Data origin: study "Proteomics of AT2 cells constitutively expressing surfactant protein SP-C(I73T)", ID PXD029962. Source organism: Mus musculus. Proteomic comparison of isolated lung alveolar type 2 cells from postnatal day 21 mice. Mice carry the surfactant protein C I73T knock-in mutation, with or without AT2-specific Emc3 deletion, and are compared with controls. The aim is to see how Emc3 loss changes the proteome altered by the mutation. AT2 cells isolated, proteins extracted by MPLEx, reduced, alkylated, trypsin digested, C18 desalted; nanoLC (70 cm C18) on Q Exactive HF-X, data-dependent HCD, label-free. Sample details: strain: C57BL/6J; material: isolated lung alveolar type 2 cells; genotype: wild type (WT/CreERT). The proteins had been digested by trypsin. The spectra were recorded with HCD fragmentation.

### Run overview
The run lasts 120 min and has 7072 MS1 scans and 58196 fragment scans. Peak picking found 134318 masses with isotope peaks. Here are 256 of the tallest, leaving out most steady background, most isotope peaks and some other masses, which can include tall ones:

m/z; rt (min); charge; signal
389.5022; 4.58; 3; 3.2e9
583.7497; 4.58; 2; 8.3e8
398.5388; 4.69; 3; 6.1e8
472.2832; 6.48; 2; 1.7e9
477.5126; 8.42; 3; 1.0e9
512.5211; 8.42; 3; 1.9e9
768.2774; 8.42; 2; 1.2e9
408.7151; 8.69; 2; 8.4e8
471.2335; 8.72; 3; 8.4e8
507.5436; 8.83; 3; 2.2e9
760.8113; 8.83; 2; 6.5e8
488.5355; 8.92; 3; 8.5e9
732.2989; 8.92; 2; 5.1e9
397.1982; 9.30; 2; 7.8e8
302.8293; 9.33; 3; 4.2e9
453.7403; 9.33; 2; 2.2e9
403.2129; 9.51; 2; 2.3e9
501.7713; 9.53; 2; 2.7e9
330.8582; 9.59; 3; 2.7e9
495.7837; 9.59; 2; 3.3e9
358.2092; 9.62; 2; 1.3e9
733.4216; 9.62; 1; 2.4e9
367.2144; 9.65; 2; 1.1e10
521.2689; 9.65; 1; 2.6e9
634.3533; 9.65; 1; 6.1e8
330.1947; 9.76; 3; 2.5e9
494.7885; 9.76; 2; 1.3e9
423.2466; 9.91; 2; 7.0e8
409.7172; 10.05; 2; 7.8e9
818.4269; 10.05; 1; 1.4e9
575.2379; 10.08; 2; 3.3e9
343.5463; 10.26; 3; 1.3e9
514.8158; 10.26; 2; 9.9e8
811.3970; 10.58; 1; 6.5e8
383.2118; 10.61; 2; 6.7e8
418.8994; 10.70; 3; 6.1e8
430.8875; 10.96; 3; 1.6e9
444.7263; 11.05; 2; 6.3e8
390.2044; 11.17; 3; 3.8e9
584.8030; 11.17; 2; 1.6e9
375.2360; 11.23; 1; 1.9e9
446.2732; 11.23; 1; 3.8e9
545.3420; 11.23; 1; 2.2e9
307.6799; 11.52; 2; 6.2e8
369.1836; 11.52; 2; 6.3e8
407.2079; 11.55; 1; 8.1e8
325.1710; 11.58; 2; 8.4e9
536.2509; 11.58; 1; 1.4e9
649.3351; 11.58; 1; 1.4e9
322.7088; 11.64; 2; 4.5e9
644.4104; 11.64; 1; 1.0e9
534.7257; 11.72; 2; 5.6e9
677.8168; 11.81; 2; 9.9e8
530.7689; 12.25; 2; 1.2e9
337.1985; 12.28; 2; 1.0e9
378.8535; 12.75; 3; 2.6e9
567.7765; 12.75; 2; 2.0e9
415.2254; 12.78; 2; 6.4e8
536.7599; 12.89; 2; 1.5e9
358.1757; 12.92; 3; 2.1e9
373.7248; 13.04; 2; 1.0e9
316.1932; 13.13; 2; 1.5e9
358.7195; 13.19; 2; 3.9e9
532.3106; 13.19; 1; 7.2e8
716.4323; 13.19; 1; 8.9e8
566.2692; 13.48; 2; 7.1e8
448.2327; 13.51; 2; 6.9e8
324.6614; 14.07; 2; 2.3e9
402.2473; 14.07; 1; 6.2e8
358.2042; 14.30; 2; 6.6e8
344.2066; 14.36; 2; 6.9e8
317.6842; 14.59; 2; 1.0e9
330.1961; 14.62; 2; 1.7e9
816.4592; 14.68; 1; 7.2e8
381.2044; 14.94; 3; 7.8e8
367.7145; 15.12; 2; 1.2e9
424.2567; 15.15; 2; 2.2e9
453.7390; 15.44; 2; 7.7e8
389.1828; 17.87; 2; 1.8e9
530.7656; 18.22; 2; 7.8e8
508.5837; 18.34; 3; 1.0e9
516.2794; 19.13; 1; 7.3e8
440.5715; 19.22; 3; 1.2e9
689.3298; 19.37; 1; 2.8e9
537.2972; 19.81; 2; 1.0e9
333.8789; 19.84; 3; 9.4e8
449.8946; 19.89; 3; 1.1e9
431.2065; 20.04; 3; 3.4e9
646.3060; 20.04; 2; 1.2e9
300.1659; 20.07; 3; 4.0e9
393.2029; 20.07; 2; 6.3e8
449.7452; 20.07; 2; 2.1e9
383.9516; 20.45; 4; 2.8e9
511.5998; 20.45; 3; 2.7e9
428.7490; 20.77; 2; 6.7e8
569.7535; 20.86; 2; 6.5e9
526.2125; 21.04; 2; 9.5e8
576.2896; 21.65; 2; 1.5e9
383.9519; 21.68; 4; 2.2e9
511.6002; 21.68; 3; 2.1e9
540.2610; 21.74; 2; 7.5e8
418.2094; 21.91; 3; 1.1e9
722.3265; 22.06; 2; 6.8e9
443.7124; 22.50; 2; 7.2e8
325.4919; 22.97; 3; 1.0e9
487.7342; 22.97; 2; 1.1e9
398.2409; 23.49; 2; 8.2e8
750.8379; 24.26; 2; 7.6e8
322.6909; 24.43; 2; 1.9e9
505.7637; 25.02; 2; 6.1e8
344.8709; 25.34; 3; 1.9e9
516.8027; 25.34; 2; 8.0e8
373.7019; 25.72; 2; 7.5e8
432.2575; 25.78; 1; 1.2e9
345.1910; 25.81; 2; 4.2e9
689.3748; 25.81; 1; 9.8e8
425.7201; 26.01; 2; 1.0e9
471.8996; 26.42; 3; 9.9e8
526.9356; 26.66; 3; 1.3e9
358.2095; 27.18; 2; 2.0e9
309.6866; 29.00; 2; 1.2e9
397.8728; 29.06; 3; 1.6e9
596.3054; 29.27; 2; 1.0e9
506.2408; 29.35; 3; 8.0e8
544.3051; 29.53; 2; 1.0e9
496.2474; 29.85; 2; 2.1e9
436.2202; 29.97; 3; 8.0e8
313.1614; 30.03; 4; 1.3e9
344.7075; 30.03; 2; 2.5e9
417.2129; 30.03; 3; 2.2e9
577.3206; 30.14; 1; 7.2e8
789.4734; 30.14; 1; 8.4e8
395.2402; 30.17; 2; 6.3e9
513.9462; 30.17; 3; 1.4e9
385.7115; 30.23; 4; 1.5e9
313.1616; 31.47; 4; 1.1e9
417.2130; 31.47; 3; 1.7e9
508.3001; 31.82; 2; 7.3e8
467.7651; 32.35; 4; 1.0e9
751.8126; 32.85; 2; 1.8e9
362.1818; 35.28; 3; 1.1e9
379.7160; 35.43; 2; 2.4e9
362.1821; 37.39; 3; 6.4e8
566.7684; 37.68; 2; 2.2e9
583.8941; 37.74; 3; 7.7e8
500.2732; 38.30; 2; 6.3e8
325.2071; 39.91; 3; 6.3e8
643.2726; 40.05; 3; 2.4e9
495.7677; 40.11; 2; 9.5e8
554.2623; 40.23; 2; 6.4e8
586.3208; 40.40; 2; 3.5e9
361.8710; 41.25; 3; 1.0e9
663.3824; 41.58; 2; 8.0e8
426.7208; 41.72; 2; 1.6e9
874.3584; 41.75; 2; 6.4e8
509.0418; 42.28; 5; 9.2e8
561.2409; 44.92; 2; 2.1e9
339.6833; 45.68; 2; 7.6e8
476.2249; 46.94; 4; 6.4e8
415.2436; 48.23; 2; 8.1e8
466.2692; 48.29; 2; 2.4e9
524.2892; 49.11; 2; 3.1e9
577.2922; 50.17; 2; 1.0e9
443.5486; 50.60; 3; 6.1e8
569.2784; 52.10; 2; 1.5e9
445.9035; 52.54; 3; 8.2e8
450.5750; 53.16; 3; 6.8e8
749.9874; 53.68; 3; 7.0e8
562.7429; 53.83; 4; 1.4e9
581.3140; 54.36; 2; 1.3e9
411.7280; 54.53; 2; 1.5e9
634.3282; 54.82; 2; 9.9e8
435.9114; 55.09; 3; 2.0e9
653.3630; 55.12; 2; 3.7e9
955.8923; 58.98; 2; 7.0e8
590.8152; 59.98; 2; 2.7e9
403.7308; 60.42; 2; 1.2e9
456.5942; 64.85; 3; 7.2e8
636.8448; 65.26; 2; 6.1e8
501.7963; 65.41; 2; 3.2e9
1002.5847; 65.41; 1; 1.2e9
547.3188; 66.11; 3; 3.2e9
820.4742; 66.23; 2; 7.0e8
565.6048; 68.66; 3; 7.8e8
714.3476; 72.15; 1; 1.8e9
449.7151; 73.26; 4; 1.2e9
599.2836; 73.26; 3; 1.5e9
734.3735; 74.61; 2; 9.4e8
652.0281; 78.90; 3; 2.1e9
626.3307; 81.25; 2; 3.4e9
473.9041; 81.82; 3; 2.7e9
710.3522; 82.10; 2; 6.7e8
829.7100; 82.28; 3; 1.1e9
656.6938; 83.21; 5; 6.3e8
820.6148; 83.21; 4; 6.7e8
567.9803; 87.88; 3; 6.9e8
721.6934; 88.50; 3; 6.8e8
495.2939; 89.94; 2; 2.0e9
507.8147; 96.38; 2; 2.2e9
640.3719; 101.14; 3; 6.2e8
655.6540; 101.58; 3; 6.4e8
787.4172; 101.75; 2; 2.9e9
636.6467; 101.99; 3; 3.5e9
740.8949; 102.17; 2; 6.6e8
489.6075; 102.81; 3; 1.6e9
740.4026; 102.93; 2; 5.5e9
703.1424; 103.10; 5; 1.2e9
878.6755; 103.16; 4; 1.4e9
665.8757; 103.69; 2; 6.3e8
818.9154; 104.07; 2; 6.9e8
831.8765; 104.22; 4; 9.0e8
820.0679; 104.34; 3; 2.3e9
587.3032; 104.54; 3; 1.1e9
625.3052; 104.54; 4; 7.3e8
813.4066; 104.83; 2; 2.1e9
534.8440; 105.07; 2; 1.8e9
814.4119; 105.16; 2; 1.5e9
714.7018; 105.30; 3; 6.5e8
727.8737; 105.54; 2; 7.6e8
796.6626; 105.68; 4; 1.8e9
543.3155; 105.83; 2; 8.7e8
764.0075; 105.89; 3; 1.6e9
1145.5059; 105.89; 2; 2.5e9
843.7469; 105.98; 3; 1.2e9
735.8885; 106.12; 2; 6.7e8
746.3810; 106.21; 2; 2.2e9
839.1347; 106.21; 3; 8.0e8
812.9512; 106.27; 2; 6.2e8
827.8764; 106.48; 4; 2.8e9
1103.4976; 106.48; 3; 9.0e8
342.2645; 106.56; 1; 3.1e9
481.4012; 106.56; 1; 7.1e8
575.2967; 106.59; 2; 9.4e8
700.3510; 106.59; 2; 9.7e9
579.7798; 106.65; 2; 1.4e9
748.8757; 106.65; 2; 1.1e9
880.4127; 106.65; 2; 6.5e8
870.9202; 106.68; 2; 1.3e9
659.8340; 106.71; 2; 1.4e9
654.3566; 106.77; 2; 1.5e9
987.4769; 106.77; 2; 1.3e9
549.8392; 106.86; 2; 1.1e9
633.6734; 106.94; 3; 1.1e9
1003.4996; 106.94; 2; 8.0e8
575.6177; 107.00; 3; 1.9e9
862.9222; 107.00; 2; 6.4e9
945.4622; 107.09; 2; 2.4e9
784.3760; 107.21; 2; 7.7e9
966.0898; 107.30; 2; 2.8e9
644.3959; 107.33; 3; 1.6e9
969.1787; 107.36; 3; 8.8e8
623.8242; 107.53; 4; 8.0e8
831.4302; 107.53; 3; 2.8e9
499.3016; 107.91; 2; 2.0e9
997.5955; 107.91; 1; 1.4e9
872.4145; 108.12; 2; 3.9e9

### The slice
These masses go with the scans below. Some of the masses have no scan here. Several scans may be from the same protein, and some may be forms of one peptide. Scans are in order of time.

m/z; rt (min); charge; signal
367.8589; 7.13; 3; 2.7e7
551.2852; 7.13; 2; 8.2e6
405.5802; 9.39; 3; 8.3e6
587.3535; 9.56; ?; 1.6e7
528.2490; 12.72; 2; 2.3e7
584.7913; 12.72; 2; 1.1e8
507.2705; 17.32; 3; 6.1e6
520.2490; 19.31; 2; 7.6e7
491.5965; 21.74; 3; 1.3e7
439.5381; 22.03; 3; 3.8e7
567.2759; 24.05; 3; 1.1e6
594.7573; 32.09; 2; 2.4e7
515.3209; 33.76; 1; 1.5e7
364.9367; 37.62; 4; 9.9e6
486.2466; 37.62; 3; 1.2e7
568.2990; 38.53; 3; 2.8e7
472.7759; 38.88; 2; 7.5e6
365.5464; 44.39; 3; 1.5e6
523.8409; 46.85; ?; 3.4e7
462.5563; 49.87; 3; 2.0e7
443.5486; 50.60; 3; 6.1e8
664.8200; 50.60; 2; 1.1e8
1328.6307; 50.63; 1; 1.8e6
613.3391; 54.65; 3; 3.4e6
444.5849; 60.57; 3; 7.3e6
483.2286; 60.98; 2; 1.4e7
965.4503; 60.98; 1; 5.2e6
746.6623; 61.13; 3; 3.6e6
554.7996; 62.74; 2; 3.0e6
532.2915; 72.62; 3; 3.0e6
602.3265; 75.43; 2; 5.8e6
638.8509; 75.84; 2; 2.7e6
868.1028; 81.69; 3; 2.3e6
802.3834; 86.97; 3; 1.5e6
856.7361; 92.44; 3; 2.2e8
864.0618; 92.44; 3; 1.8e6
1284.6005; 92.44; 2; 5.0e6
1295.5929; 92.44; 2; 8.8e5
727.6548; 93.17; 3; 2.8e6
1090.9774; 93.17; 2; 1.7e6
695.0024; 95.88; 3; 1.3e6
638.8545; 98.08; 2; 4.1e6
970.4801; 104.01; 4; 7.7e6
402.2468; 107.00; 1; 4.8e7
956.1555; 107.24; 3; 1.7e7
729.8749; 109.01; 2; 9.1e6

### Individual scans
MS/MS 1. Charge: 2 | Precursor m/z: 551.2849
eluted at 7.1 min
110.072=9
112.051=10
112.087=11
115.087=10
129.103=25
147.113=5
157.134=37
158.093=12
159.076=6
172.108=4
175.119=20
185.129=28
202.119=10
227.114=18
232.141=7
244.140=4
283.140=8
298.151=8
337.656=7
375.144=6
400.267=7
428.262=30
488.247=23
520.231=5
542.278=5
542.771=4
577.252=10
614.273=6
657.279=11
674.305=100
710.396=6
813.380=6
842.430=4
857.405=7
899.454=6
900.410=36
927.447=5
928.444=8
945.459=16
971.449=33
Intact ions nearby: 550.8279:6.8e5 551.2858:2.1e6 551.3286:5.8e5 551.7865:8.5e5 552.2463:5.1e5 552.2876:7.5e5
Possible identities:
#1 IASRPGQC(+57.02)GR (almost certain, 99%)
From: Small ribosomal subunit protein eS8 (Rps8, P62242)
Fragment annotation: R-NH3 immonium at 112.087, a_2 at 157.134, y_1-NH3 at 158.093, int AS at 159.076, y_1 at 175.119, b_2 at 185.129, y_2 at 232.141, int SR at 244.140, int PGQ at 283.140, y_6 2+ at 337.656, y_3-NH3 at 375.144, a_4 at 400.267, b_4 at 428.262, y_4 at 520.231, precursor-H2O 2+ at 542.278, precursor-NH3 2+ at 542.771, y_5 at 577.252, y_6-NH3 at 657.279, y_6 at 674.305, b_7 at 710.396, y_7-NH3 at 813.380, a_9 at 899.454, y_8-NH3 at 900.410, b_9 at 927.447, y_9-NH3 at 971.449

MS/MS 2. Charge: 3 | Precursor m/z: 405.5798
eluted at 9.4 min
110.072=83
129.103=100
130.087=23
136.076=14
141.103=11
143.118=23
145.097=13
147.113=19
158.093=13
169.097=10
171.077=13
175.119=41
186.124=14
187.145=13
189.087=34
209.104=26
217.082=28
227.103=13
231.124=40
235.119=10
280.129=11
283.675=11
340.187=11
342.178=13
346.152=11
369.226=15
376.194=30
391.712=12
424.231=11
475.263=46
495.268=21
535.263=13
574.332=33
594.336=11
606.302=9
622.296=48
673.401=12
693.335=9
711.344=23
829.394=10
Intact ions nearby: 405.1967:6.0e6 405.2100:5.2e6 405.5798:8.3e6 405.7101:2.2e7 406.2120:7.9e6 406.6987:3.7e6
Possible identities:
#1 KVEK(+57.02)VVVSNR (about even, 40%)
#2 K(+57.02)VEKVVVSNR (less likely, 30%)
The fragments leave the site open.
From: Heat shock protein HSP 90-alpha (Hsp90aa1, P07901), if the peptide is right
Fragment annotation (best match): y_1-NH3 at 158.093, y_1 at 175.119, b_3-NH3 at 340.187, y_3 at 376.194, y_4 at 475.263, y_5 at 574.332, y_6 at 673.401

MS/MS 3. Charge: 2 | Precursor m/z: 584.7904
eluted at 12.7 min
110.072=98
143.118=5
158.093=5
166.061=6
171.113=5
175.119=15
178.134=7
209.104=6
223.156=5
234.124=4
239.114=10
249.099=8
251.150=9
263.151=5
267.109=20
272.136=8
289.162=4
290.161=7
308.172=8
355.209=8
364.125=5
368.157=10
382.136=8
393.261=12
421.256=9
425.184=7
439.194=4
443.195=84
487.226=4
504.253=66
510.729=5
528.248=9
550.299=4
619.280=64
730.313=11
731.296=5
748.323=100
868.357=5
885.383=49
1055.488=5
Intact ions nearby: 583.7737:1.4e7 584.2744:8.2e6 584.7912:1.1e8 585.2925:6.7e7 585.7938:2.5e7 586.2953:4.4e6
Possible identities:
#1 LGIHEDSQNR (almost certain, 99%)
From: Heat shock protein HSP 90-alpha (Hsp90aa1, P07901)
Fragment annotation: H immonium at 110.072, a_2 at 143.118, y_1-NH3 at 158.093, b_2 at 171.113, y_1 at 175.119, int IH-CO at 223.156, int HE-CO at 239.114, int HE-H2O at 249.099, int IH at 251.150, int HE at 267.109, y_2-NH3 at 272.136, y_2 at 289.162, int GIH at 308.172, int HED-H2O at 364.125, int HED at 382.136, a_4 at 393.261, b_4 at 421.256, y_7 2+ at 443.195, y_4-NH3 at 487.226, y_4 at 504.253, y_9 2+ at 528.248, b_5 at 550.299, y_5 at 619.280, y_6-H2O at 730.313, y_6-NH3 at 731.296, y_6 at 748.323, y_7-NH3 at 868.357, y_7 at 885.383, y_9 at 1055.488

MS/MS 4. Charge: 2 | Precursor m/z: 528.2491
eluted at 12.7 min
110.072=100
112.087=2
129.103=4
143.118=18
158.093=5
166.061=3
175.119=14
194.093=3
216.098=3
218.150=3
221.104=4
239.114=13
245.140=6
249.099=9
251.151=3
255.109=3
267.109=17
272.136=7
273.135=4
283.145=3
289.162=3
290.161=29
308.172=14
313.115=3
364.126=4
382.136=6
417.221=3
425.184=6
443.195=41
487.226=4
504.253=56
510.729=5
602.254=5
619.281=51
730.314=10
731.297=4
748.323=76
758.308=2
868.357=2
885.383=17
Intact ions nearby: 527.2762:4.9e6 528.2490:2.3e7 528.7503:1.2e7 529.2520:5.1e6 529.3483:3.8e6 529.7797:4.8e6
Relative to scan 3, this peptide measures about 113.08 Da lighter. The two peak together, so the shorter may have broken off the longer in the ion source. Shared peaks include scan 3's y_1, y_2, y_4, y_5, y_6, y_7 and y_7 2+. Moved by the same mass: that scan's b_4 to 308.172 (b_3 here).
Possible identities:
#1 GIHEDSQNR (almost certain, 99%)
From: Heat shock protein HSP 90-alpha (Hsp90aa1, P07901)
Fragment annotation: H immonium at 110.072, R-NH3 immonium at 112.087, a_2 at 143.118, y_1-NH3 at 158.093, y_1 at 175.119, int SQ at 216.098, int HE-CO at 239.114, int HE-H2O at 249.099, int IH at 251.151, int HE at 267.109, y_2-NH3 at 272.136, y_2 at 289.162, b_3-H2O at 290.161, b_3 at 308.172, int HED-H2O at 364.126, int HED at 382.136, y_3 at 417.221, y_7 2+ at 443.195, y_4-NH3 at 487.226, y_4 at 504.253, y_5-NH3 at 602.254, y_5 at 619.281, y_6-H2O at 730.314, y_6-NH3 at 731.297, y_6 at 748.323, y_7-NH3 at 868.357, y_7 at 885.383

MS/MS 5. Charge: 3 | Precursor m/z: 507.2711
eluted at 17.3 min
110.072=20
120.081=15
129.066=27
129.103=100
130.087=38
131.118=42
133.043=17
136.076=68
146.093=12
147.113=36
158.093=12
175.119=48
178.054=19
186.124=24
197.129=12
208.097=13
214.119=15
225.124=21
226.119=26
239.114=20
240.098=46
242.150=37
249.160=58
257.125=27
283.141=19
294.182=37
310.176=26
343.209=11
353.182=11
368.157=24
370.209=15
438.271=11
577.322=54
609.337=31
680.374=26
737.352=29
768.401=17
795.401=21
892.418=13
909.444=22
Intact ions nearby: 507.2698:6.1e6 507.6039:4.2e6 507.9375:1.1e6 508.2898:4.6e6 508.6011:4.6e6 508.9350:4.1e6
Possible identities:
#1 LQQQLNDAGNKYK (almost certain, 99%)
From: Centrosomal protein of 120 kDa (Cep120, Q7TSG1)
Fragment annotation: y_1-H2O at 129.103, y_1-NH3 at 130.087, Y immonium at 136.076, y_1 at 147.113, b_2-NH3 at 225.124, b_2 at 242.150, y_2 at 310.176, b_3-NH3 at 353.182, b_3 at 370.209, y_3 at 438.271, y_5 at 609.337, y_6 at 680.374, y_7 at 795.401, y_8-NH3 at 892.418, y_8 at 909.444

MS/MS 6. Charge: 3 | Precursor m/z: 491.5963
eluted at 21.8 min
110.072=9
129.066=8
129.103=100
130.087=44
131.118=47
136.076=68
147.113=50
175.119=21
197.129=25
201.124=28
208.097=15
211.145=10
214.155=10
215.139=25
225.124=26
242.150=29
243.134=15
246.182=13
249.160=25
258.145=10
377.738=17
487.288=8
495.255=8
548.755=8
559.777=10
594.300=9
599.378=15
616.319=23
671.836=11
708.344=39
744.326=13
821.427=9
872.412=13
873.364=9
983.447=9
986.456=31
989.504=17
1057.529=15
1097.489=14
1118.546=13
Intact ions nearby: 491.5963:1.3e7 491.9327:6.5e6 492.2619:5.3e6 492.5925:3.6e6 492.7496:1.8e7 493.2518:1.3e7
Possible identities:
#1 LQLESEREQNVK (highly likely, 90%)
From: Transport and Golgi organization protein 1 homolog (Mia3, Q8BI84)
Fragment annotation: y_1-H2O at 129.103, y_1-NH3 at 130.087, y_1 at 147.113, a_2 at 214.155, b_2-NH3 at 225.124, b_2 at 242.150, y_2 at 246.182, y_8 2+ at 495.255, y_9 2+ at 559.777, y_10 2+ at 616.319, y_11-NH3 2+ at 671.836, y_8 at 989.504, y_9 at 1118.546

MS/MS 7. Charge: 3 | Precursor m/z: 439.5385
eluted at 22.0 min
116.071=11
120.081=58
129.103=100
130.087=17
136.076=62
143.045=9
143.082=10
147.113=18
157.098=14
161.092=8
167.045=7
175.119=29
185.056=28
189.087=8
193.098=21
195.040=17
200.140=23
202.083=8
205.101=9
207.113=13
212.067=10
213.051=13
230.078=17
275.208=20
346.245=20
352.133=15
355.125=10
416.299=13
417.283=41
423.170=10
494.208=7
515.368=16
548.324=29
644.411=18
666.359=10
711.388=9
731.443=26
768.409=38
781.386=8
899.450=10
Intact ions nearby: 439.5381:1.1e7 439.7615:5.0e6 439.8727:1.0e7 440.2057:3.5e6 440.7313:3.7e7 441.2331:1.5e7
Possible identities:
#1 DNSTMGYMAAKK (almost certain, 99%)
From: Heat shock protein HSP 90-alpha (Hsp90aa1, P07901)
Fragment annotation: y_1-H2O at 129.103, y_1-NH3 at 130.087, Y immonium at 136.076, y_1 at 147.113, a_2 at 202.083, b_2-H2O at 212.067, b_2-NH3 at 213.051, b_2 at 230.078, y_2 at 275.208, y_3 at 346.245, int MGY at 352.133, y_4 at 417.283, int GYMA at 423.170, y_5 at 548.324, y_6 at 711.388, y_7 at 768.409, y_8 at 899.450

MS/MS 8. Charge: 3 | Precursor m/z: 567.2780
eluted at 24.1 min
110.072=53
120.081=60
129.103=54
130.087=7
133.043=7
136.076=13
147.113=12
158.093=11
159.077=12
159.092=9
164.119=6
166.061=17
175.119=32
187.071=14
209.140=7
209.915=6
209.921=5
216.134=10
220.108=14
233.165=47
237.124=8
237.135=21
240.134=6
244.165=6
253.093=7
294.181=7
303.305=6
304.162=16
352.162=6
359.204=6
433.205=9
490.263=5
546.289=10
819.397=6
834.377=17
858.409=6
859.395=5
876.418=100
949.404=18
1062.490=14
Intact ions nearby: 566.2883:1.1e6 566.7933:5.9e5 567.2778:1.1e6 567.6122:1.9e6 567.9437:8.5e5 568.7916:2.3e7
Possible identities:
#1 VHDASKLDC(+57.02)QLEER (almost certain, 99%)
From: T-complex protein 11 (Tcp11, Q01755)
Fragment annotation: H immonium at 110.072, C(cam) immonium at 133.043, y_1-NH3 at 158.093, y_1 at 175.119, a_2 at 209.140, b_2 at 237.135, y_2 at 304.162, b_3 at 352.162, y_3 at 433.205, y_4 at 546.289, y_6 at 834.377, y_7 at 949.404, y_8 at 1062.490

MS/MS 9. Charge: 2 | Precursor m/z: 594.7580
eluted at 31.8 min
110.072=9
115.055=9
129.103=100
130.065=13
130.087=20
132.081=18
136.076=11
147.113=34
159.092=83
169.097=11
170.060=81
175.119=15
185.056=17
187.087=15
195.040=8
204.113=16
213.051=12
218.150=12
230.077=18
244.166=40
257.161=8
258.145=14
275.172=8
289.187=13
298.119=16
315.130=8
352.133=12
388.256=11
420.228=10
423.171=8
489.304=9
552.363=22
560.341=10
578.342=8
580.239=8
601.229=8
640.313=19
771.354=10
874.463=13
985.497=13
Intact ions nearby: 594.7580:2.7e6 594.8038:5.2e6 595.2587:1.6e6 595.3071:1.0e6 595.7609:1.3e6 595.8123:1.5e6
Against scan 7, this peptide measures about 128.09 Da lighter. Recurring here: scan 7's b_2 and y_1. Shifted by that mass: scan 7's y_3 to 218.150 (y_2 here), y_4 to 289.187 (y_3 here), y_5 to 420.228 (y_4 here), y_7 to 640.313 (y_6 here), y_8 to 771.354 (y_7 here).
Possible identities:
#1 DNSTMGYMAAK (almost certain, 99%)
From: Heat shock protein HSP 90-alpha (Hsp90aa1, P07901)
Fragment annotation: y_1-H2O at 129.103, y_1-NH3 at 130.087, Y immonium at 136.076, y_1 at 147.113, b_2-NH3 at 213.051, y_2 at 218.150, b_2 at 230.077, y_3 at 289.187, int MGY at 352.133, y_4 at 420.228, int GYMA at 423.171, y_6 at 640.313, y_7 at 771.354
Probably mixed in: WQDAQATLQK, 2+, precursor 594.80. Ions: y_2 at 275.172, y_3 at 388.256, y_4 at 489.304, y_5 at 560.341, y_8 at 874.463

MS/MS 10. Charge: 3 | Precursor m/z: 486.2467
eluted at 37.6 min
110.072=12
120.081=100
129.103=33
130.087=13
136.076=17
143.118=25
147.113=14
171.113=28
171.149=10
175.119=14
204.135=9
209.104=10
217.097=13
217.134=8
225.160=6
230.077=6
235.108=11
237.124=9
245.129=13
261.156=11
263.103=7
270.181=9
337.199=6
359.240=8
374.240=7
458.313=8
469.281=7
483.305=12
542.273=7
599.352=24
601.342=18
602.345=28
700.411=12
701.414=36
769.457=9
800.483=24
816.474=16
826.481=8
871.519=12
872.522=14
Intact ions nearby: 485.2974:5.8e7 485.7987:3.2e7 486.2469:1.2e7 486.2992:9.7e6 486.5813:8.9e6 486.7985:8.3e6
Possible identities:
#1 FDNTYSFVHAKK (highly likely, 90%)
From: SEC14-like 3 (S. cerevisiae) (Sec14l3, Q5SQ27)
Fragment annotation: H immonium at 110.072, F immonium at 120.081, y_1-H2O at 129.103, y_1-NH3 at 130.087, Y immonium at 136.076, y_1 at 147.113, a_2 at 235.108, b_2 at 263.103, int HAK at 337.199, y_4 at 483.305, y_7 at 816.474
Probably mixed in: VAVVNQIAR, 2+, precursor 485.30. Ions: b_2 at 171.113, y_1 at 175.119, b_3 at 270.181, y_3 at 359.240, y_5 at 601.342, y_6 at 700.411

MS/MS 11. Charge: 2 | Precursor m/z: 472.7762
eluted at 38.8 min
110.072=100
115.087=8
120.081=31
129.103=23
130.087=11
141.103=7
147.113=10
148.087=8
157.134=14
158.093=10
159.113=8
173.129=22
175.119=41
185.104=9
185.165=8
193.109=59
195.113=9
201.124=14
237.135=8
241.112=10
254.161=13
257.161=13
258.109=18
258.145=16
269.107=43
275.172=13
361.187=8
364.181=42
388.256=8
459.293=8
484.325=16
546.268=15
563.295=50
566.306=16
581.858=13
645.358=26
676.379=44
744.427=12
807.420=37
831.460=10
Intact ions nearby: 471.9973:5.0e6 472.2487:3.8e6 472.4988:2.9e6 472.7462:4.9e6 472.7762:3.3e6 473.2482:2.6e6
Possible identities:
#1 LSVGEAIQK (almost certain, 99%)
From: Envoplakin (Evpl, Q9D952)
Fragment annotation: y_1-H2O at 129.103, y_1-NH3 at 130.087, y_1 at 147.113, a_2 at 173.129, b_2 at 201.124, y_2-H2O at 257.161, y_2-NH3 at 258.145, y_2 at 275.172, y_3 at 388.256, y_4 at 459.293, y_6 at 645.358, y_7 at 744.427, y_8 at 831.460

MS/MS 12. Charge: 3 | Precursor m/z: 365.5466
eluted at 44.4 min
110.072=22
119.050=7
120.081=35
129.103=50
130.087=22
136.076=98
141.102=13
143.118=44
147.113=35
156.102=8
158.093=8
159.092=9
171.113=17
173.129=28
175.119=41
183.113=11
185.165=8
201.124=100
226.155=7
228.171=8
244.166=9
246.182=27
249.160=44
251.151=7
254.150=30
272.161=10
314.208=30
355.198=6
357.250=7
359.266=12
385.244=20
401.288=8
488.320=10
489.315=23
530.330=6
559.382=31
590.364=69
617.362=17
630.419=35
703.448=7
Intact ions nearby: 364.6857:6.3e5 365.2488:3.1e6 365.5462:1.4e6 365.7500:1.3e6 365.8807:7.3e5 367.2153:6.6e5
Possible identities:
#1 DLYITSVKR (almost certain, 99%)
From: Intraflagellar transport protein 80 homolog (Ift80, Q8K057)
Fragment annotation: Y immonium at 136.076, y_1-NH3 at 158.093, y_1 at 175.119, a_2 at 201.124, y_4 at 489.315, y_5 at 590.364, y_6 at 703.448

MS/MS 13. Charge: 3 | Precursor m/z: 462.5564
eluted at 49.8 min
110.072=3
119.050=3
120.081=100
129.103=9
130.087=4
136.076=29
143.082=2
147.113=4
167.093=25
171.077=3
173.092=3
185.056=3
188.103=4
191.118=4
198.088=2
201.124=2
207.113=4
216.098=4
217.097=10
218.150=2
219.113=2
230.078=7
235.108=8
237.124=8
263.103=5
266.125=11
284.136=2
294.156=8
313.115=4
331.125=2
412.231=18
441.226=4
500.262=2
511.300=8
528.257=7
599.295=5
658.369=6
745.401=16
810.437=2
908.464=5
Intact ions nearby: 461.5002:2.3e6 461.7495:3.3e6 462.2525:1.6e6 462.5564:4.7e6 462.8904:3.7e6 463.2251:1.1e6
Compared with scan 10, the neutral mass is about 71.07 Da lighter. Shared peaks include that scan's b_2 and y_1. Shifted by that mass: that scan's y_4 to 412.231 (y_3 here), y_7 to 745.401 (y_6 here).
Possible identities:
#1 FDNTYSFVH(+57.02)AK (highly likely, 90%)
From: SEC14-like 3 (S. cerevisiae) (Sec14l3, Q5SQ27)
Fragment annotation: H immonium at 110.072, F immonium at 120.081, y_1-H2O at 129.103, y_1-NH3 at 130.087, Y immonium at 136.076, y_1 at 147.113, int NT-CO at 188.103, int NT-H2O at 198.088, y_2-NH3 at 201.124, int NT at 216.098, y_2 at 218.150, int DN at 230.078, a_2 at 235.108, b_2 at 263.103, int H(+57.02)A at 266.125, int VH(+57.02) at 294.156, int DNT-H2O at 313.115, int DNT at 331.125, y_3 at 412.231, int FVH(+57.02) at 441.226, y_4 at 511.300, int SFVH(+57.02) at 528.257, y_5 at 658.369, y_6 at 745.401, y_7 at 908.464

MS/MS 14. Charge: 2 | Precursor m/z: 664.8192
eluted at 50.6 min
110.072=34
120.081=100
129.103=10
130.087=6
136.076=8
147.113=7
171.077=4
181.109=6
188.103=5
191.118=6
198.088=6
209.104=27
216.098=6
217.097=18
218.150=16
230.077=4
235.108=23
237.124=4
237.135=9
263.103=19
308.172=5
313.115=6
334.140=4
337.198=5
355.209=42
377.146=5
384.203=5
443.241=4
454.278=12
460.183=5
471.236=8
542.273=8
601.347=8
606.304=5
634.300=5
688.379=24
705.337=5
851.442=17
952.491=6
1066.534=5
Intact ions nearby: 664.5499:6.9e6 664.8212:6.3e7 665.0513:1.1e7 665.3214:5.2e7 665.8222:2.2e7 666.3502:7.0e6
Against scan 13, the neutral mass is about 57.02 Da lighter. Shared peaks include that scan's b_2, y_1 and y_2. Shifted by that mass: scan 13's y_3 to 355.209, y_4 to 454.278, y_5 to 601.347, y_6 to 688.379, y_7 to 851.442.
Possible identities:
#1 FDNTYSFVHAK (almost certain, 99%)
From: SEC14-like 3 (S. cerevisiae) (Sec14l3, Q5SQ27)
Fragment annotation: H immonium at 110.072, F immonium at 120.081, y_1-H2O at 129.103, y_1-NH3 at 130.087, Y immonium at 136.076, y_1 at 147.113, int HA-CO at 181.109, int NT-CO at 188.103, int NT-H2O at 198.088, int HA at 209.104, int NT at 216.098, y_2 at 218.150, int DN at 230.077, a_2 at 235.108, int VH at 237.135, b_2 at 263.103, int VHA at 308.172, y_3-H2O at 337.198, y_3 at 355.209, b_3 at 377.146, int FVH at 384.203, y_4 at 454.278, b_4-H2O at 460.183, int SFVH at 471.236, y_5 at 601.347, y_6 at 688.379, y_7 at 851.442, y_8 at 952.491, y_9 at 1066.534

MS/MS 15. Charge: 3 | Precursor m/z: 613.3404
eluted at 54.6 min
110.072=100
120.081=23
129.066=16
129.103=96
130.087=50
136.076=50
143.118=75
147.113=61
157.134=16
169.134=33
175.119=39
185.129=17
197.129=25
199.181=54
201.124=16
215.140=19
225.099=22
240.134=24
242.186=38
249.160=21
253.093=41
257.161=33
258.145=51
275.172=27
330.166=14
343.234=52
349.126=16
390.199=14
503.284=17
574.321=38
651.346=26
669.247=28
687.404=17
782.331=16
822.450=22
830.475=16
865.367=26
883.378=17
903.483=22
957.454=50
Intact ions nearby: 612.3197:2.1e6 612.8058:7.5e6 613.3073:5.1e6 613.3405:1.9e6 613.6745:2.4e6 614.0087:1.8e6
Possible identities:
#1 LLSHKNEISEIALDQK (almost certain, 99%)
From: Intraflagellar transport protein 80 homolog (Ift80, Q8K057)
Fragment annotation: H immonium at 110.072, y_1-H2O at 129.103, y_1-NH3 at 130.087, y_1 at 147.113, a_2 at 199.181, y_2-H2O at 257.161, y_2-NH3 at 258.145, y_2 at 275.172, int EIS at 330.166, y_3 at 390.199, y_4 at 503.284, y_5 at 574.321, y_6 at 687.404, b_7 at 822.450, y_8 at 903.483

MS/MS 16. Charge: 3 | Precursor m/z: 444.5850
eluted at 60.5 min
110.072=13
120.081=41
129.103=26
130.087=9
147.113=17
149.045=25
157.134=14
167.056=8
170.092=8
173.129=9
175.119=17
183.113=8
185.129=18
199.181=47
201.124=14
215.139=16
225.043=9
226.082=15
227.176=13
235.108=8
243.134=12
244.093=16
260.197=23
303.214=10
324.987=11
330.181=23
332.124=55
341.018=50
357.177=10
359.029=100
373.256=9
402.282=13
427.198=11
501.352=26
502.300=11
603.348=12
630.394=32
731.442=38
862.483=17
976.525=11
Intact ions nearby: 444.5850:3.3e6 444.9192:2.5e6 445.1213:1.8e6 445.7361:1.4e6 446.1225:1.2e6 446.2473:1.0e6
Possible identities:
#1 LLENMTEVVRK (almost certain, 99%)
From: Pyridoxal-dependent decarboxylase domain-containing protein 1 (Pdxdc1, Q99K01)
Fragment annotation: y_1-H2O at 129.103, y_1-NH3 at 130.087, y_1 at 147.113, a_2 at 199.181, b_2 at 227.176, y_2 at 303.214, int LEN at 357.177, y_3 at 402.282, y_4 at 501.352, y_5 at 630.394, y_6 at 731.442, y_7 at 862.483, y_8 at 976.525

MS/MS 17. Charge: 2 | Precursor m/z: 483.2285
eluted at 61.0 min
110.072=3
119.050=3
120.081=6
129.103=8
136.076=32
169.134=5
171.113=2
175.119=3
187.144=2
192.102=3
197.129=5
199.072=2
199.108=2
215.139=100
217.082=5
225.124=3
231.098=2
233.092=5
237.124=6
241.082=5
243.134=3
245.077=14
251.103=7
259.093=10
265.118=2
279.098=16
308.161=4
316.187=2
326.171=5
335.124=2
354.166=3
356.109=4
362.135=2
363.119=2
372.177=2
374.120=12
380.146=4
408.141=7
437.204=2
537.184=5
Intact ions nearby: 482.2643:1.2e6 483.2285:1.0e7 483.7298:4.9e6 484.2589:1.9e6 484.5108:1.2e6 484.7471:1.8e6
Possible identities:
#1 YDEELTPV (highly likely, 95%)
From: SEC14-like 3 (S. cerevisiae) (Sec14l3, Q5SQ27)
Fragment annotation: Y immonium at 136.076, int TP-CO at 171.113, y_2-H2O at 197.129, int TP at 199.108, y_2 at 215.139, int DE-CO at 217.082, int EL-H2O at 225.124, int EE-CO at 231.098, int EE-H2O at 241.082, int EL at 243.134, int DE at 245.077, a_2 at 251.103, int EE at 259.093, b_2 at 279.098, y_3 at 316.187, int EEL-H2O at 354.166, int DEE-H2O at 356.109, int EEL at 372.177, int DEE at 374.120, a_3 at 380.146, b_3 at 408.141, b_4 at 537.184

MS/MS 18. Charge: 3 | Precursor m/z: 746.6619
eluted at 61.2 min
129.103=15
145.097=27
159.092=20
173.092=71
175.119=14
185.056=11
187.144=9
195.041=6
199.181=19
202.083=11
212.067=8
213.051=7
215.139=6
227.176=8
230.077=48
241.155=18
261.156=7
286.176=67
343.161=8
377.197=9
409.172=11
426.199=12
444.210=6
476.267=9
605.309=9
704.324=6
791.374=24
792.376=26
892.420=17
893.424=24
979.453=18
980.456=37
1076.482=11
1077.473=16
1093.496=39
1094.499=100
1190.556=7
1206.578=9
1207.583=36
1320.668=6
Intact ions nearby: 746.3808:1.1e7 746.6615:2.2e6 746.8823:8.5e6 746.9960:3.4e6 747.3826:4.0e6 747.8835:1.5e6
Possible identities:
#1 DNLTLWTSDM(+57.02)QGDGEEQNK (less likely, 10%)
#2 DNLTLWTSDMQGDGE(+57.02)EQNK (less likely, 5%)
#3 DNLTLWTSDMQGDGEE(+57.02)QNK (less likely, 5%)
#4 DNLTLWTSDMQGD(+57.02)GEEQNK (less likely, 5%)
The fragments leave the site open.
From: 14-3-3 protein epsilon (Ywhae, P62259), if the peptide is right
Fragment annotation (best match): y_1-H2O at 129.103, W immonium at 159.092, a_2 at 202.083, b_2-H2O at 212.067, b_2-NH3 at 213.051, b_2 at 230.077, y_2 at 261.156, b_3 at 343.161, b_4-H2O at 426.199, b_4 at 444.210, y_6 at 704.324

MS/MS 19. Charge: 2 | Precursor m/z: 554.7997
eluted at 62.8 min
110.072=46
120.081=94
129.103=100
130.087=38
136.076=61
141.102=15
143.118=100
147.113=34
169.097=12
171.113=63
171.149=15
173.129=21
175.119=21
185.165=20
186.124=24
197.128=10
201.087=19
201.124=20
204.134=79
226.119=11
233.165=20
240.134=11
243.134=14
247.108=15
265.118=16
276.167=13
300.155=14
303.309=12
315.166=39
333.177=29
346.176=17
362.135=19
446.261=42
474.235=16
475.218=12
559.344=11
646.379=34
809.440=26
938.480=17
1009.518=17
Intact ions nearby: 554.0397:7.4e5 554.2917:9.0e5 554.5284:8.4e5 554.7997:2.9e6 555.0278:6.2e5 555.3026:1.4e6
Possible identities:
#1 VAEYSILEGK (almost certain, 99%)
From: Centrosomal protein of 120 kDa (Cep120, Q7TSG1)
Fragment annotation: y_1-H2O at 129.103, y_1-NH3 at 130.087, Y immonium at 136.076, a_2 at 143.118, y_1 at 147.113, b_2 at 171.113, int SI-CO at 173.129, y_2-H2O at 186.124, int AE at 201.087, int SI at 201.124, y_2 at 204.134, int LE at 243.134, b_3 at 300.155, y_3-H2O at 315.166, y_3 at 333.177, y_4 at 446.261, y_5 at 559.344, y_6 at 646.379, y_7 at 809.440, y_8 at 938.480, y_9 at 1009.518

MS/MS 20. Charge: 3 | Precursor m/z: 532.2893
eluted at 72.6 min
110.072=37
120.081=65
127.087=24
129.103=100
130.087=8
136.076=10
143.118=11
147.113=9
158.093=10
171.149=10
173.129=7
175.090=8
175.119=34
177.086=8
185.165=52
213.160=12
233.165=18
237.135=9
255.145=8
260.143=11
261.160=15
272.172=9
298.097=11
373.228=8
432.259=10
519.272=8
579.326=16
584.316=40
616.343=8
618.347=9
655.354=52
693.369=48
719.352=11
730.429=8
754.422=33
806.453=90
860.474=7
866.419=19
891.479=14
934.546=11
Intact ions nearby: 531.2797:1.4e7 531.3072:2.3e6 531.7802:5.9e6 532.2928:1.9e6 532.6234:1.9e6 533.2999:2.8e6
Possible identities:
#1 LVFLAC(+57.02)HVAPTNPR (almost certain, 99%)
From: DNA replication licensing factor MCM6 (Mcm6, P97311)
Fragment annotation: H immonium at 110.072, F immonium at 120.081, y_1-NH3 at 158.093, y_1 at 175.119, a_2 at 185.165, b_2 at 213.160, int FL-CO at 233.165, int HV at 237.135, y_2-NH3 at 255.145, int FL at 261.160, y_2 at 272.172, int C(+57.02)H at 298.097, y_5 at 584.316, y_6 at 655.354, y_7 at 754.422, y_8 at 891.479

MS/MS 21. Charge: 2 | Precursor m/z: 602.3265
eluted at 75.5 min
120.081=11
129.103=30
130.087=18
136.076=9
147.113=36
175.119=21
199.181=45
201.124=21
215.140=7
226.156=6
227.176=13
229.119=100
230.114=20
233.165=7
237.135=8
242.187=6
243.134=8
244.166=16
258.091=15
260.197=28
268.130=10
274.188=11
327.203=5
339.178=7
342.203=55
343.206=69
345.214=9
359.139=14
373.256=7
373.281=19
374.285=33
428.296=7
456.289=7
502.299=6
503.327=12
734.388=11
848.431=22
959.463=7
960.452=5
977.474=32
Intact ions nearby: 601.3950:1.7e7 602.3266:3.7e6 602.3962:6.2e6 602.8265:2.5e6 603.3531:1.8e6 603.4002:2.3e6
Relative to scan 16, the neutral mass is about 128.09 Da lighter. The peaks in common include that scan's b_2. Moved by the same mass: scan 16's y_2 to 175.119 (y_1 here), y_3 to 274.188 (y_2 here), y_4 to 373.256 (y_3 here), y_5 to 502.299 (y_4 here), y_7 to 734.388 (y_6 here).
Possible identities:
#1 LLENMTEVVR (almost certain, 99%)
From: Pyridoxal-dependent decarboxylase domain-containing protein 1 (Pdxdc1, Q99K01)
Fragment annotation: y_1 at 175.119, a_2 at 199.181, b_2 at 227.176, y_2 at 274.188, y_3 at 373.256, y_4 at 502.299, y_6 at 734.388, y_7 at 848.431, y_8-H2O at 959.463, y_8-NH3 at 960.452, y_8 at 977.474

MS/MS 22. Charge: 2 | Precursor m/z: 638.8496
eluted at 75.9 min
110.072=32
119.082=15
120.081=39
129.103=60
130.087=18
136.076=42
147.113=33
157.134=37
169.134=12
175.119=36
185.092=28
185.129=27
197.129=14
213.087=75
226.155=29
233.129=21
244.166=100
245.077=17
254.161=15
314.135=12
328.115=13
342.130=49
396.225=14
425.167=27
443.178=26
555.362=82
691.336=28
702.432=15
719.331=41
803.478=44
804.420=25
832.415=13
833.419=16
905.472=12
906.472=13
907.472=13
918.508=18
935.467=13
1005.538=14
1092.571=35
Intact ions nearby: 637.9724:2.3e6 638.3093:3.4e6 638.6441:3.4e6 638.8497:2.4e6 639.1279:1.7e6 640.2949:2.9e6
Possible identities:
#1 LASSDTFPVIAR (almost certain, 99%)
From: Cyclin-dependent kinase inhibitor 1C (Cdkn1c, P49919)
Fragment annotation: F immonium at 120.081, a_2 at 157.134, y_1 at 175.119, b_2 at 185.129, a_3 at 244.166, y_5 at 555.362, y_6 at 702.432, y_7 at 803.478, y_8 at 918.508, y_9 at 1005.538, y_10 at 1092.571

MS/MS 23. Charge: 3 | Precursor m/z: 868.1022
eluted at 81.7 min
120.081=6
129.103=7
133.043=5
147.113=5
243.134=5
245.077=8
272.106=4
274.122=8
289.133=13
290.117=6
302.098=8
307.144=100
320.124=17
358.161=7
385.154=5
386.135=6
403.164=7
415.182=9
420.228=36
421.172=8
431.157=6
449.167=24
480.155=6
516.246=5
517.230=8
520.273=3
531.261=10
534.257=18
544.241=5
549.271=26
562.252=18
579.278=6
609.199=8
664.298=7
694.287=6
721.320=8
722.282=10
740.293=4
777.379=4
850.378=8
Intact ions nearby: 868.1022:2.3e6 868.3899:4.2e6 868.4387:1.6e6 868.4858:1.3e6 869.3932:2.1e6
Possible identities: no peptide assigned

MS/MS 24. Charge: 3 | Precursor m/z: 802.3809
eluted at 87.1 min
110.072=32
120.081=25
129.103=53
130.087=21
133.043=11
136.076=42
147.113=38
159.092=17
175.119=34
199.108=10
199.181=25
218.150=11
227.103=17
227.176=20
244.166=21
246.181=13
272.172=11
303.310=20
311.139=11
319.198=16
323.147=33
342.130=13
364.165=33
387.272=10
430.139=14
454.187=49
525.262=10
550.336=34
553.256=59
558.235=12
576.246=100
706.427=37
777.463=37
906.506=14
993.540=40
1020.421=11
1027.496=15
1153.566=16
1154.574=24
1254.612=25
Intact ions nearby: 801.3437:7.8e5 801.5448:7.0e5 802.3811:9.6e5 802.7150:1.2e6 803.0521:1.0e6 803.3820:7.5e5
Possible identities:
#1 NAHMVPEDGSLTC(+57.02)SEAGVYVLR (almost certain, 99%)
From: SEC14-like 3 (S. cerevisiae) (Sec14l3, Q5SQ27)
Fragment annotation: H immonium at 110.072, C(cam) immonium at 133.043, Y immonium at 136.076, y_1 at 175.119, int PE-CO at 199.108, int PE at 227.103, b_3 at 323.147, int PED at 342.130, y_3 at 387.272, b_4 at 454.187, a_5 at 525.262, y_4 at 550.336, b_5 at 553.256, y_6 at 706.427, y_7 at 777.463, y_8 at 906.506, y_9 at 993.540, b_10-H2O at 1020.421, y_10 at 1153.566, y_11 at 1254.612

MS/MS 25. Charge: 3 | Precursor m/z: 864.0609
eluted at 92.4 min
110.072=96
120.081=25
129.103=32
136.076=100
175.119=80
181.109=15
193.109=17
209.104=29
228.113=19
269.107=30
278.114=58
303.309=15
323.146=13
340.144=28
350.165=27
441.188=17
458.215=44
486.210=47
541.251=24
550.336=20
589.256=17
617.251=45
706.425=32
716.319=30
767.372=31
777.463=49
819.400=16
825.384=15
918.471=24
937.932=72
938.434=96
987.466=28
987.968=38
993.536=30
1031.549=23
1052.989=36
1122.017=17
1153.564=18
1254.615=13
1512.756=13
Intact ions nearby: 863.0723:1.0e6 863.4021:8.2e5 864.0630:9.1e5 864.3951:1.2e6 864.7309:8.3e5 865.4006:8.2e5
Against scan 24, the neutral mass is about 185.04 Da heavier. Shared peaks include scan 24's y_1, y_4, y_6, y_7, y_9, y_10 and y_11.
Possible identities:
#1 YNAHMVPEDGSLTC(+57.02)SEAGVYVLR + a sodium ion in place of a proton (+21.982 Da) (site open) (highly likely, 90%)
From: SEC14-like 3 (S. cerevisiae) (Sec14l3, Q5SQ27)
Fragment annotation: H immonium at 110.072, Y immonium at 136.076, y_1 at 175.119, int AH-CO at 181.109, int AH at 209.104, int HM at 269.107, b_2 at 278.114, int NAH at 323.146, int AHM at 340.144, a_4 at 458.215, b_4 at 486.210, y_4 at 550.336, a_5 at 589.256, b_5 at 617.251, y_6 at 706.425, b_6 at 716.319, y_7 at 777.463, y_17 2+ at 937.932, y_17 2+ M+1 at 938.434, y_18 2+ at 987.466, y_18 2+ M+1 at 987.968, y_9 at 993.536, y_19 2+ at 1052.989, y_10 at 1153.564, y_11 at 1254.615

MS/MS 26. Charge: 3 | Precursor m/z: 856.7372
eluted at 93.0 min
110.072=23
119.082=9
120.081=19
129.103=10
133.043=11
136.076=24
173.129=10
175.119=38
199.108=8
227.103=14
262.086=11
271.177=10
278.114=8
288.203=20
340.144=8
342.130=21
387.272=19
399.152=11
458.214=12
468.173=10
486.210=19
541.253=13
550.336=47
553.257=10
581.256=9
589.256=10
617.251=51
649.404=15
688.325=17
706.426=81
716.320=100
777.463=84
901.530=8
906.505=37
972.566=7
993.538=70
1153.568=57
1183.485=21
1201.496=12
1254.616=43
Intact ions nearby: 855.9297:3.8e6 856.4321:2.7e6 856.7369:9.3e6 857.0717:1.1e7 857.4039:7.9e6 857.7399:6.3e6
Relative to scan 25, the neutral mass is about 21.97 Da lighter. Shared peaks include that scan's b_6, y_1, y_4, y_6, y_7, y_9, y_10 and y_11.
Possible identities:
#1 YNAHMVPEDGSLTC(+57.02)SEAGVYVLR (almost certain, 99%)
From: SEC14-like 3 (S. cerevisiae) (Sec14l3, Q5SQ27)
Fragment annotation: H immonium at 110.072, C(cam) immonium at 133.043, Y immonium at 136.076, y_1 at 175.119, int PE-CO at 199.108, int PE at 227.103, int TC(+57.02) at 262.086, y_2-NH3 at 271.177, b_2 at 278.114, y_2 at 288.203, int AHM at 340.144, int PED at 342.130, y_3 at 387.272, int PEDG at 399.152, a_4 at 458.214, b_4 at 486.210, y_4 at 550.336, a_5 at 589.256, b_5 at 617.251, y_5 at 649.404, a_6 at 688.325, y_6 at 706.426, b_6 at 716.320, y_7 at 777.463, y_8 at 906.505, y_9 at 993.538, y_10 at 1153.568, b_11-H2O at 1183.485, b_11 at 1201.496, y_11 at 1254.616

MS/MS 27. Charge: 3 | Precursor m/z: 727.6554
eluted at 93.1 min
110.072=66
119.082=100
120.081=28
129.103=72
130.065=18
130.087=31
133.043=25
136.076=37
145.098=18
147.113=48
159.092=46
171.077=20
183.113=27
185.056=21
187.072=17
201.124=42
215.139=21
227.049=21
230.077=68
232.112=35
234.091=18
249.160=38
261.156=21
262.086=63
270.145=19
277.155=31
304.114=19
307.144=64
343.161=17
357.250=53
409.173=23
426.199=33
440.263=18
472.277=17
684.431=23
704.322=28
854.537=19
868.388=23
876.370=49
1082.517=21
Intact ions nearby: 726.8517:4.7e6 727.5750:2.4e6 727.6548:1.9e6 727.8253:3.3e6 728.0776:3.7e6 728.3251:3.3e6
Possible identities:
#1 DNLTLWTSDMQGDGEEQNK (highly likely, 90%)
From: 14-3-3 protein epsilon (Ywhae, P62259)
Fragment annotation: y_1-H2O at 129.103, y_1-NH3 at 130.087, y_1 at 147.113, W immonium at 159.092, b_2 at 230.077, y_2 at 261.156, int TSD at 304.114, b_3 at 343.161, b_4-H2O at 426.199, y_6 at 704.322, y_8 at 876.370
Probably mixed in: EVEENGIVLDPLK, 2+, precursor 727.89. Ions: y_3 at 357.250, y_4 at 472.277, y_6 at 684.431, y_8 at 854.537

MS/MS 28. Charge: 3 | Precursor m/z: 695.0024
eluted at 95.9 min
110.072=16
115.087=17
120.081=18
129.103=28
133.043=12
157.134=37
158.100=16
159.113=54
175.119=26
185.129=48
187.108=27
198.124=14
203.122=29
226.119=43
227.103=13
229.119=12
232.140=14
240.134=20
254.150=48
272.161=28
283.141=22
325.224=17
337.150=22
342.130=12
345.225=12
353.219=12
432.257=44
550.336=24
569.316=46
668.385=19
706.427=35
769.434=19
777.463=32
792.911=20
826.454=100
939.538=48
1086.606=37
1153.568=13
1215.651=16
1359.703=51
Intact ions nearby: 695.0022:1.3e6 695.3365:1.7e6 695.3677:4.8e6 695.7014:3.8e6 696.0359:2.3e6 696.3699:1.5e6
Against scan 24, the neutral mass is about 322.14 Da lighter. Recurring here: scan 24's y_1, y_4, y_6, y_7 and y_10.
Possible identities:
#1 MVPEDGSLTC(+57.02)SEAGVYVLR (highly likely, 90%)
From: SEC14-like 3 (S. cerevisiae) (Sec14l3, Q5SQ27)
Fragment annotation: C(cam) immonium at 133.043, y_1 at 175.119, a_2 at 203.122, y_4 at 550.336, y_6 at 706.427, y_7 at 777.463, y_10 at 1153.568

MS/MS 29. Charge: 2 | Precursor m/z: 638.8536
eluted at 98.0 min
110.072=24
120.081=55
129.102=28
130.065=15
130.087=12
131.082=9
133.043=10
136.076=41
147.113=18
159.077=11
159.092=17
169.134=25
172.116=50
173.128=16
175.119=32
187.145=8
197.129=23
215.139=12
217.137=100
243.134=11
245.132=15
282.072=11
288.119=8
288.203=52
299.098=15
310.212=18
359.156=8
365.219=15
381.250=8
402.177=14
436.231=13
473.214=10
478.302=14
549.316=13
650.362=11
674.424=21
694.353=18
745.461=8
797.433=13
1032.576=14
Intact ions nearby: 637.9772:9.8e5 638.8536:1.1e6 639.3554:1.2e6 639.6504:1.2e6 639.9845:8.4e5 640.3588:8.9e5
Possible identities:
#1 MISAEAPVLFAK (almost certain, 99%)
From: Nuclear transcription factor Y subunit gamma (Nfyc, P70353)
Fragment annotation: F immonium at 120.081, y_1-H2O at 129.102, y_1-NH3 at 130.087, y_1 at 147.113, a_2 at 217.137, b_2 at 245.132, int SAE at 288.119, int PVL at 310.212, int SAEA at 359.156, y_3 at 365.219, int APVL at 381.250, y_4 at 478.302, y_6 at 674.424, y_7 at 745.461, y_10 at 1032.576

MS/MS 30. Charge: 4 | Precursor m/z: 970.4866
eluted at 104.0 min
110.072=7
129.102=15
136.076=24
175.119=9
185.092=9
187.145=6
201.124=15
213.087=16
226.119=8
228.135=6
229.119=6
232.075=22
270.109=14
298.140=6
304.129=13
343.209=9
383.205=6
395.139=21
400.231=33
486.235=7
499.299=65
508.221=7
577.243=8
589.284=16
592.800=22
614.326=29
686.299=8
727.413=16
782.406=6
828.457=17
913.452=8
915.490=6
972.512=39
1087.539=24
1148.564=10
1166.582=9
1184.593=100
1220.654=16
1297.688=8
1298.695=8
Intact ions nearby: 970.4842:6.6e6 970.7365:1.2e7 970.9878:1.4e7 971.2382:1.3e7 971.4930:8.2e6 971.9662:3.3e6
Possible identities:
#1 AC(+57.02)YLSINPQKDEALETEKVQYTLPDGSTLDVGPAR (highly likely, 90%)
From: Beta-centractin (Actr1b, Q8R5C5)
Fragment annotation: Y immonium at 136.076, y_1 at 175.119, int PD-CO at 185.092, int LS at 201.124, int PD at 213.087, int PQ at 226.119, int IN at 228.135, int LD at 229.119, b_2 at 232.075, int PDG at 270.109, y_3 at 343.209, y_4-NH3 at 383.205, b_3 at 395.139, y_4 at 400.231, y_5 at 499.299, b_4 at 508.221, b_5-H2O at 577.243, y_12 2+ at 592.800, y_6 at 614.326, y_7 at 727.413, y_8 at 828.457, y_9 at 915.490, y_10 at 972.512, y_11 at 1087.539, y_12-H2O at 1166.582, y_12 at 1184.593, y_13 at 1297.688, y_13 M+1 at 1298.695

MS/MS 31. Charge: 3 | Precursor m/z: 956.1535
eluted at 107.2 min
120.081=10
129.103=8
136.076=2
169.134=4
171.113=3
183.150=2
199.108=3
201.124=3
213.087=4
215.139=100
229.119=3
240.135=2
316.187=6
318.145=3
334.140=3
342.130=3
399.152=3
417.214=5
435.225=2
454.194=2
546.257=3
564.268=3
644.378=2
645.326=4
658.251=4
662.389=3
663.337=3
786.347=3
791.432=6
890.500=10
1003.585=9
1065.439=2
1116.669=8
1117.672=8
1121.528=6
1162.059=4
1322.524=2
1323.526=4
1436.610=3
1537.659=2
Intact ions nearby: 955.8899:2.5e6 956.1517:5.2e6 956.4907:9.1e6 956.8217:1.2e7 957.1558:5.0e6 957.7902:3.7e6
Possible identities:
#1 KVSFTVEVLLPDEGMQKYDEELTPV (highly likely, 90%)
From: SEC14-like 3 (S. cerevisiae) (Sec14l3, Q5SQ27)
Fragment annotation: F immonium at 120.081, Y immonium at 136.076, int TP-CO at 171.113, int TP at 199.108, int TV at 201.124, int PD at 213.087, y_2 at 215.139, int VE at 229.119, y_3 at 316.187, int PDE at 342.130, int PDEG at 399.152, int VSFT at 435.225, b_6-H2O at 644.378, int PDEGMQ at 658.251, b_6 at 662.389, b_7 at 791.432, b_8 at 890.500, b_9 at 1003.585, b_10 at 1116.669, b_10 M+1 at 1117.672

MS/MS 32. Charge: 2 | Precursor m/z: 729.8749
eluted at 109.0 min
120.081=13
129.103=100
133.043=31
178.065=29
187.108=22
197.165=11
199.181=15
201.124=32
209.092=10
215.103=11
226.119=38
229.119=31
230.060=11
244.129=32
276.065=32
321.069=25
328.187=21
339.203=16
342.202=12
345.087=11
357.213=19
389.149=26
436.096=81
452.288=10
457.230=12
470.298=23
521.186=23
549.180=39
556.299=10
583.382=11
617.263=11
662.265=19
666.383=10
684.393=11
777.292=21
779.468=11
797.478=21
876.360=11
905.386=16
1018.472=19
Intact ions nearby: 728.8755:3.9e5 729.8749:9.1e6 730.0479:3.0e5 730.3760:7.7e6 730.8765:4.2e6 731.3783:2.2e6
Possible identities: no reliable match

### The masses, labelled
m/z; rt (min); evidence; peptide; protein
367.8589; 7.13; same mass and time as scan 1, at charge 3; IASRPGQC(+57.02)GR; Rps8
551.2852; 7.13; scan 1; IASRPGQC(+57.02)GR; Rps8
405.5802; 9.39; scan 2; KVEK(+57.02)VVVSNR (only a guess); Hsp90aa1, if the peptide is right
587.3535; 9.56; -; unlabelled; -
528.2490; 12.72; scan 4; GIHEDSQNR; Hsp90aa1
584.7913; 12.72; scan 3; LGIHEDSQNR; Hsp90aa1
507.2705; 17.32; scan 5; LQQQLNDAGNKYK; Cep120
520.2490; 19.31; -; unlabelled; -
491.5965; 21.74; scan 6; LQLESEREQNVK; Mia3
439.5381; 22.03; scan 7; DNSTMGYMAAKK; Hsp90aa1
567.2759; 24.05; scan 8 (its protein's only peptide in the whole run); VHDASKLDC(+57.02)QLEER; Tcp11 (rests on one peptide)
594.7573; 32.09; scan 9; DNSTMGYMAAK; Hsp90aa1
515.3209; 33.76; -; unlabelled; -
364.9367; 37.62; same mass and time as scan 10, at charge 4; FDNTYSFVHAKK; Sec14l3
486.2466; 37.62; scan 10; FDNTYSFVHAKK; Sec14l3
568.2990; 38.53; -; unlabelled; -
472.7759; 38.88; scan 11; LSVGEAIQK; Evpl
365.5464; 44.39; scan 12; DLYITSVKR; Ift80
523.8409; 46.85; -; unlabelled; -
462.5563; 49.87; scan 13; FDNTYSFVH(+57.02)AK; Sec14l3
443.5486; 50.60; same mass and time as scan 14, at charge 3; FDNTYSFVHAK; Sec14l3
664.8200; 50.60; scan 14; FDNTYSFVHAK; Sec14l3
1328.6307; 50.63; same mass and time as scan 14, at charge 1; FDNTYSFVHAK; Sec14l3
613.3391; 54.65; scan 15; LLSHKNEISEIALDQK; Ift80
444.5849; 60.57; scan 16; LLENMTEVVRK; Pdxdc1
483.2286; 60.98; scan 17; YDEELTPV; Sec14l3
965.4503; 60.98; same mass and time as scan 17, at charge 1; YDEELTPV; Sec14l3
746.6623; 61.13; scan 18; DNLTLWTSDM(+57.02)QGDGEEQNK (only a guess); Ywhae, if the peptide is right
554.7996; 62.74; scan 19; VAEYSILEGK; Cep120
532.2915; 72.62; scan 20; LVFLAC(+57.02)HVAPTNPR; Mcm6
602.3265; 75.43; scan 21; LLENMTEVVR; Pdxdc1
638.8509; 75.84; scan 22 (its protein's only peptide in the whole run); LASSDTFPVIAR; Cdkn1c (rests on one peptide)
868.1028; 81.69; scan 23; unlabelled; -
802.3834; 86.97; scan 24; NAHMVPEDGSLTC(+57.02)SEAGVYVLR; Sec14l3
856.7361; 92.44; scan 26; YNAHMVPEDGSLTC(+57.02)SEAGVYVLR; Sec14l3
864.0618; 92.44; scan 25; YNAHMVPEDGSLTC(+57.02)SEAGVYVLR, carrying a sodium ion in place of a proton (+21.982 Da) at an undetermined site; Sec14l3
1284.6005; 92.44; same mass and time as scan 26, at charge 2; YNAHMVPEDGSLTC(+57.02)SEAGVYVLR; Sec14l3
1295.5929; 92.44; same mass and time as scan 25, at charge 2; YNAHMVPEDGSLTC(+57.02)SEAGVYVLR and a sodium ion in place of a proton (+21.982 Da), position not fixed by the fragments; Sec14l3
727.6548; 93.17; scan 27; DNLTLWTSDMQGDGEEQNK; Ywhae
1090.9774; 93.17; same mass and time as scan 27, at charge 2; DNLTLWTSDMQGDGEEQNK; Ywhae
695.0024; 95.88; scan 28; MVPEDGSLTC(+57.02)SEAGVYVLR; Sec14l3
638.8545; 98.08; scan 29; MISAEAPVLFAK; Nfyc
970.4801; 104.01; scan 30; AC(+57.02)YLSINPQKDEALETEKVQYTLPDGSTLDVGPAR; Actr1b
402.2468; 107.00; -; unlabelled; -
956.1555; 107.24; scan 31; KVSFTVEVLLPDEGMQKYDEELTPV; Sec14l3
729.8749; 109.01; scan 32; unlabelled; -

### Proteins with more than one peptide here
- Scans 3, 4, 7 and 9: 4 peptides of Heat shock protein HSP 90-alpha (Hsp90aa1, P07901). These scans cover residues 448-457 and 622-633 of its 733 residues. Scan 2 may belong here too.
- Scans 5 and 19: 2 peptides of Centrosomal protein of 120 kDa (Cep120, Q7TSG1). These scans cover residues 705-714 and 786-798 of its 988 residues.
- Scans 10, 13, 14, 17, 24, 25, 26, 28 and 31: 7 peptides of SEC14-like 3 (S. cerevisiae) (Sec14l3, Q5SQ27). These scans cover residues 343-401 of its 401 residues.
- Scans 12 and 15: 2 peptides of Intraflagellar transport protein 80 homolog (Ift80, Q8K057). These scans cover residues 456-471 and 487-495 of its 777 residues.
- Scans 16 and 21: 2 peptides of Pyridoxal-dependent decarboxylase domain-containing protein 1 (Pdxdc1, Q99K01). These scans cover residues 605-615 of its 787 residues.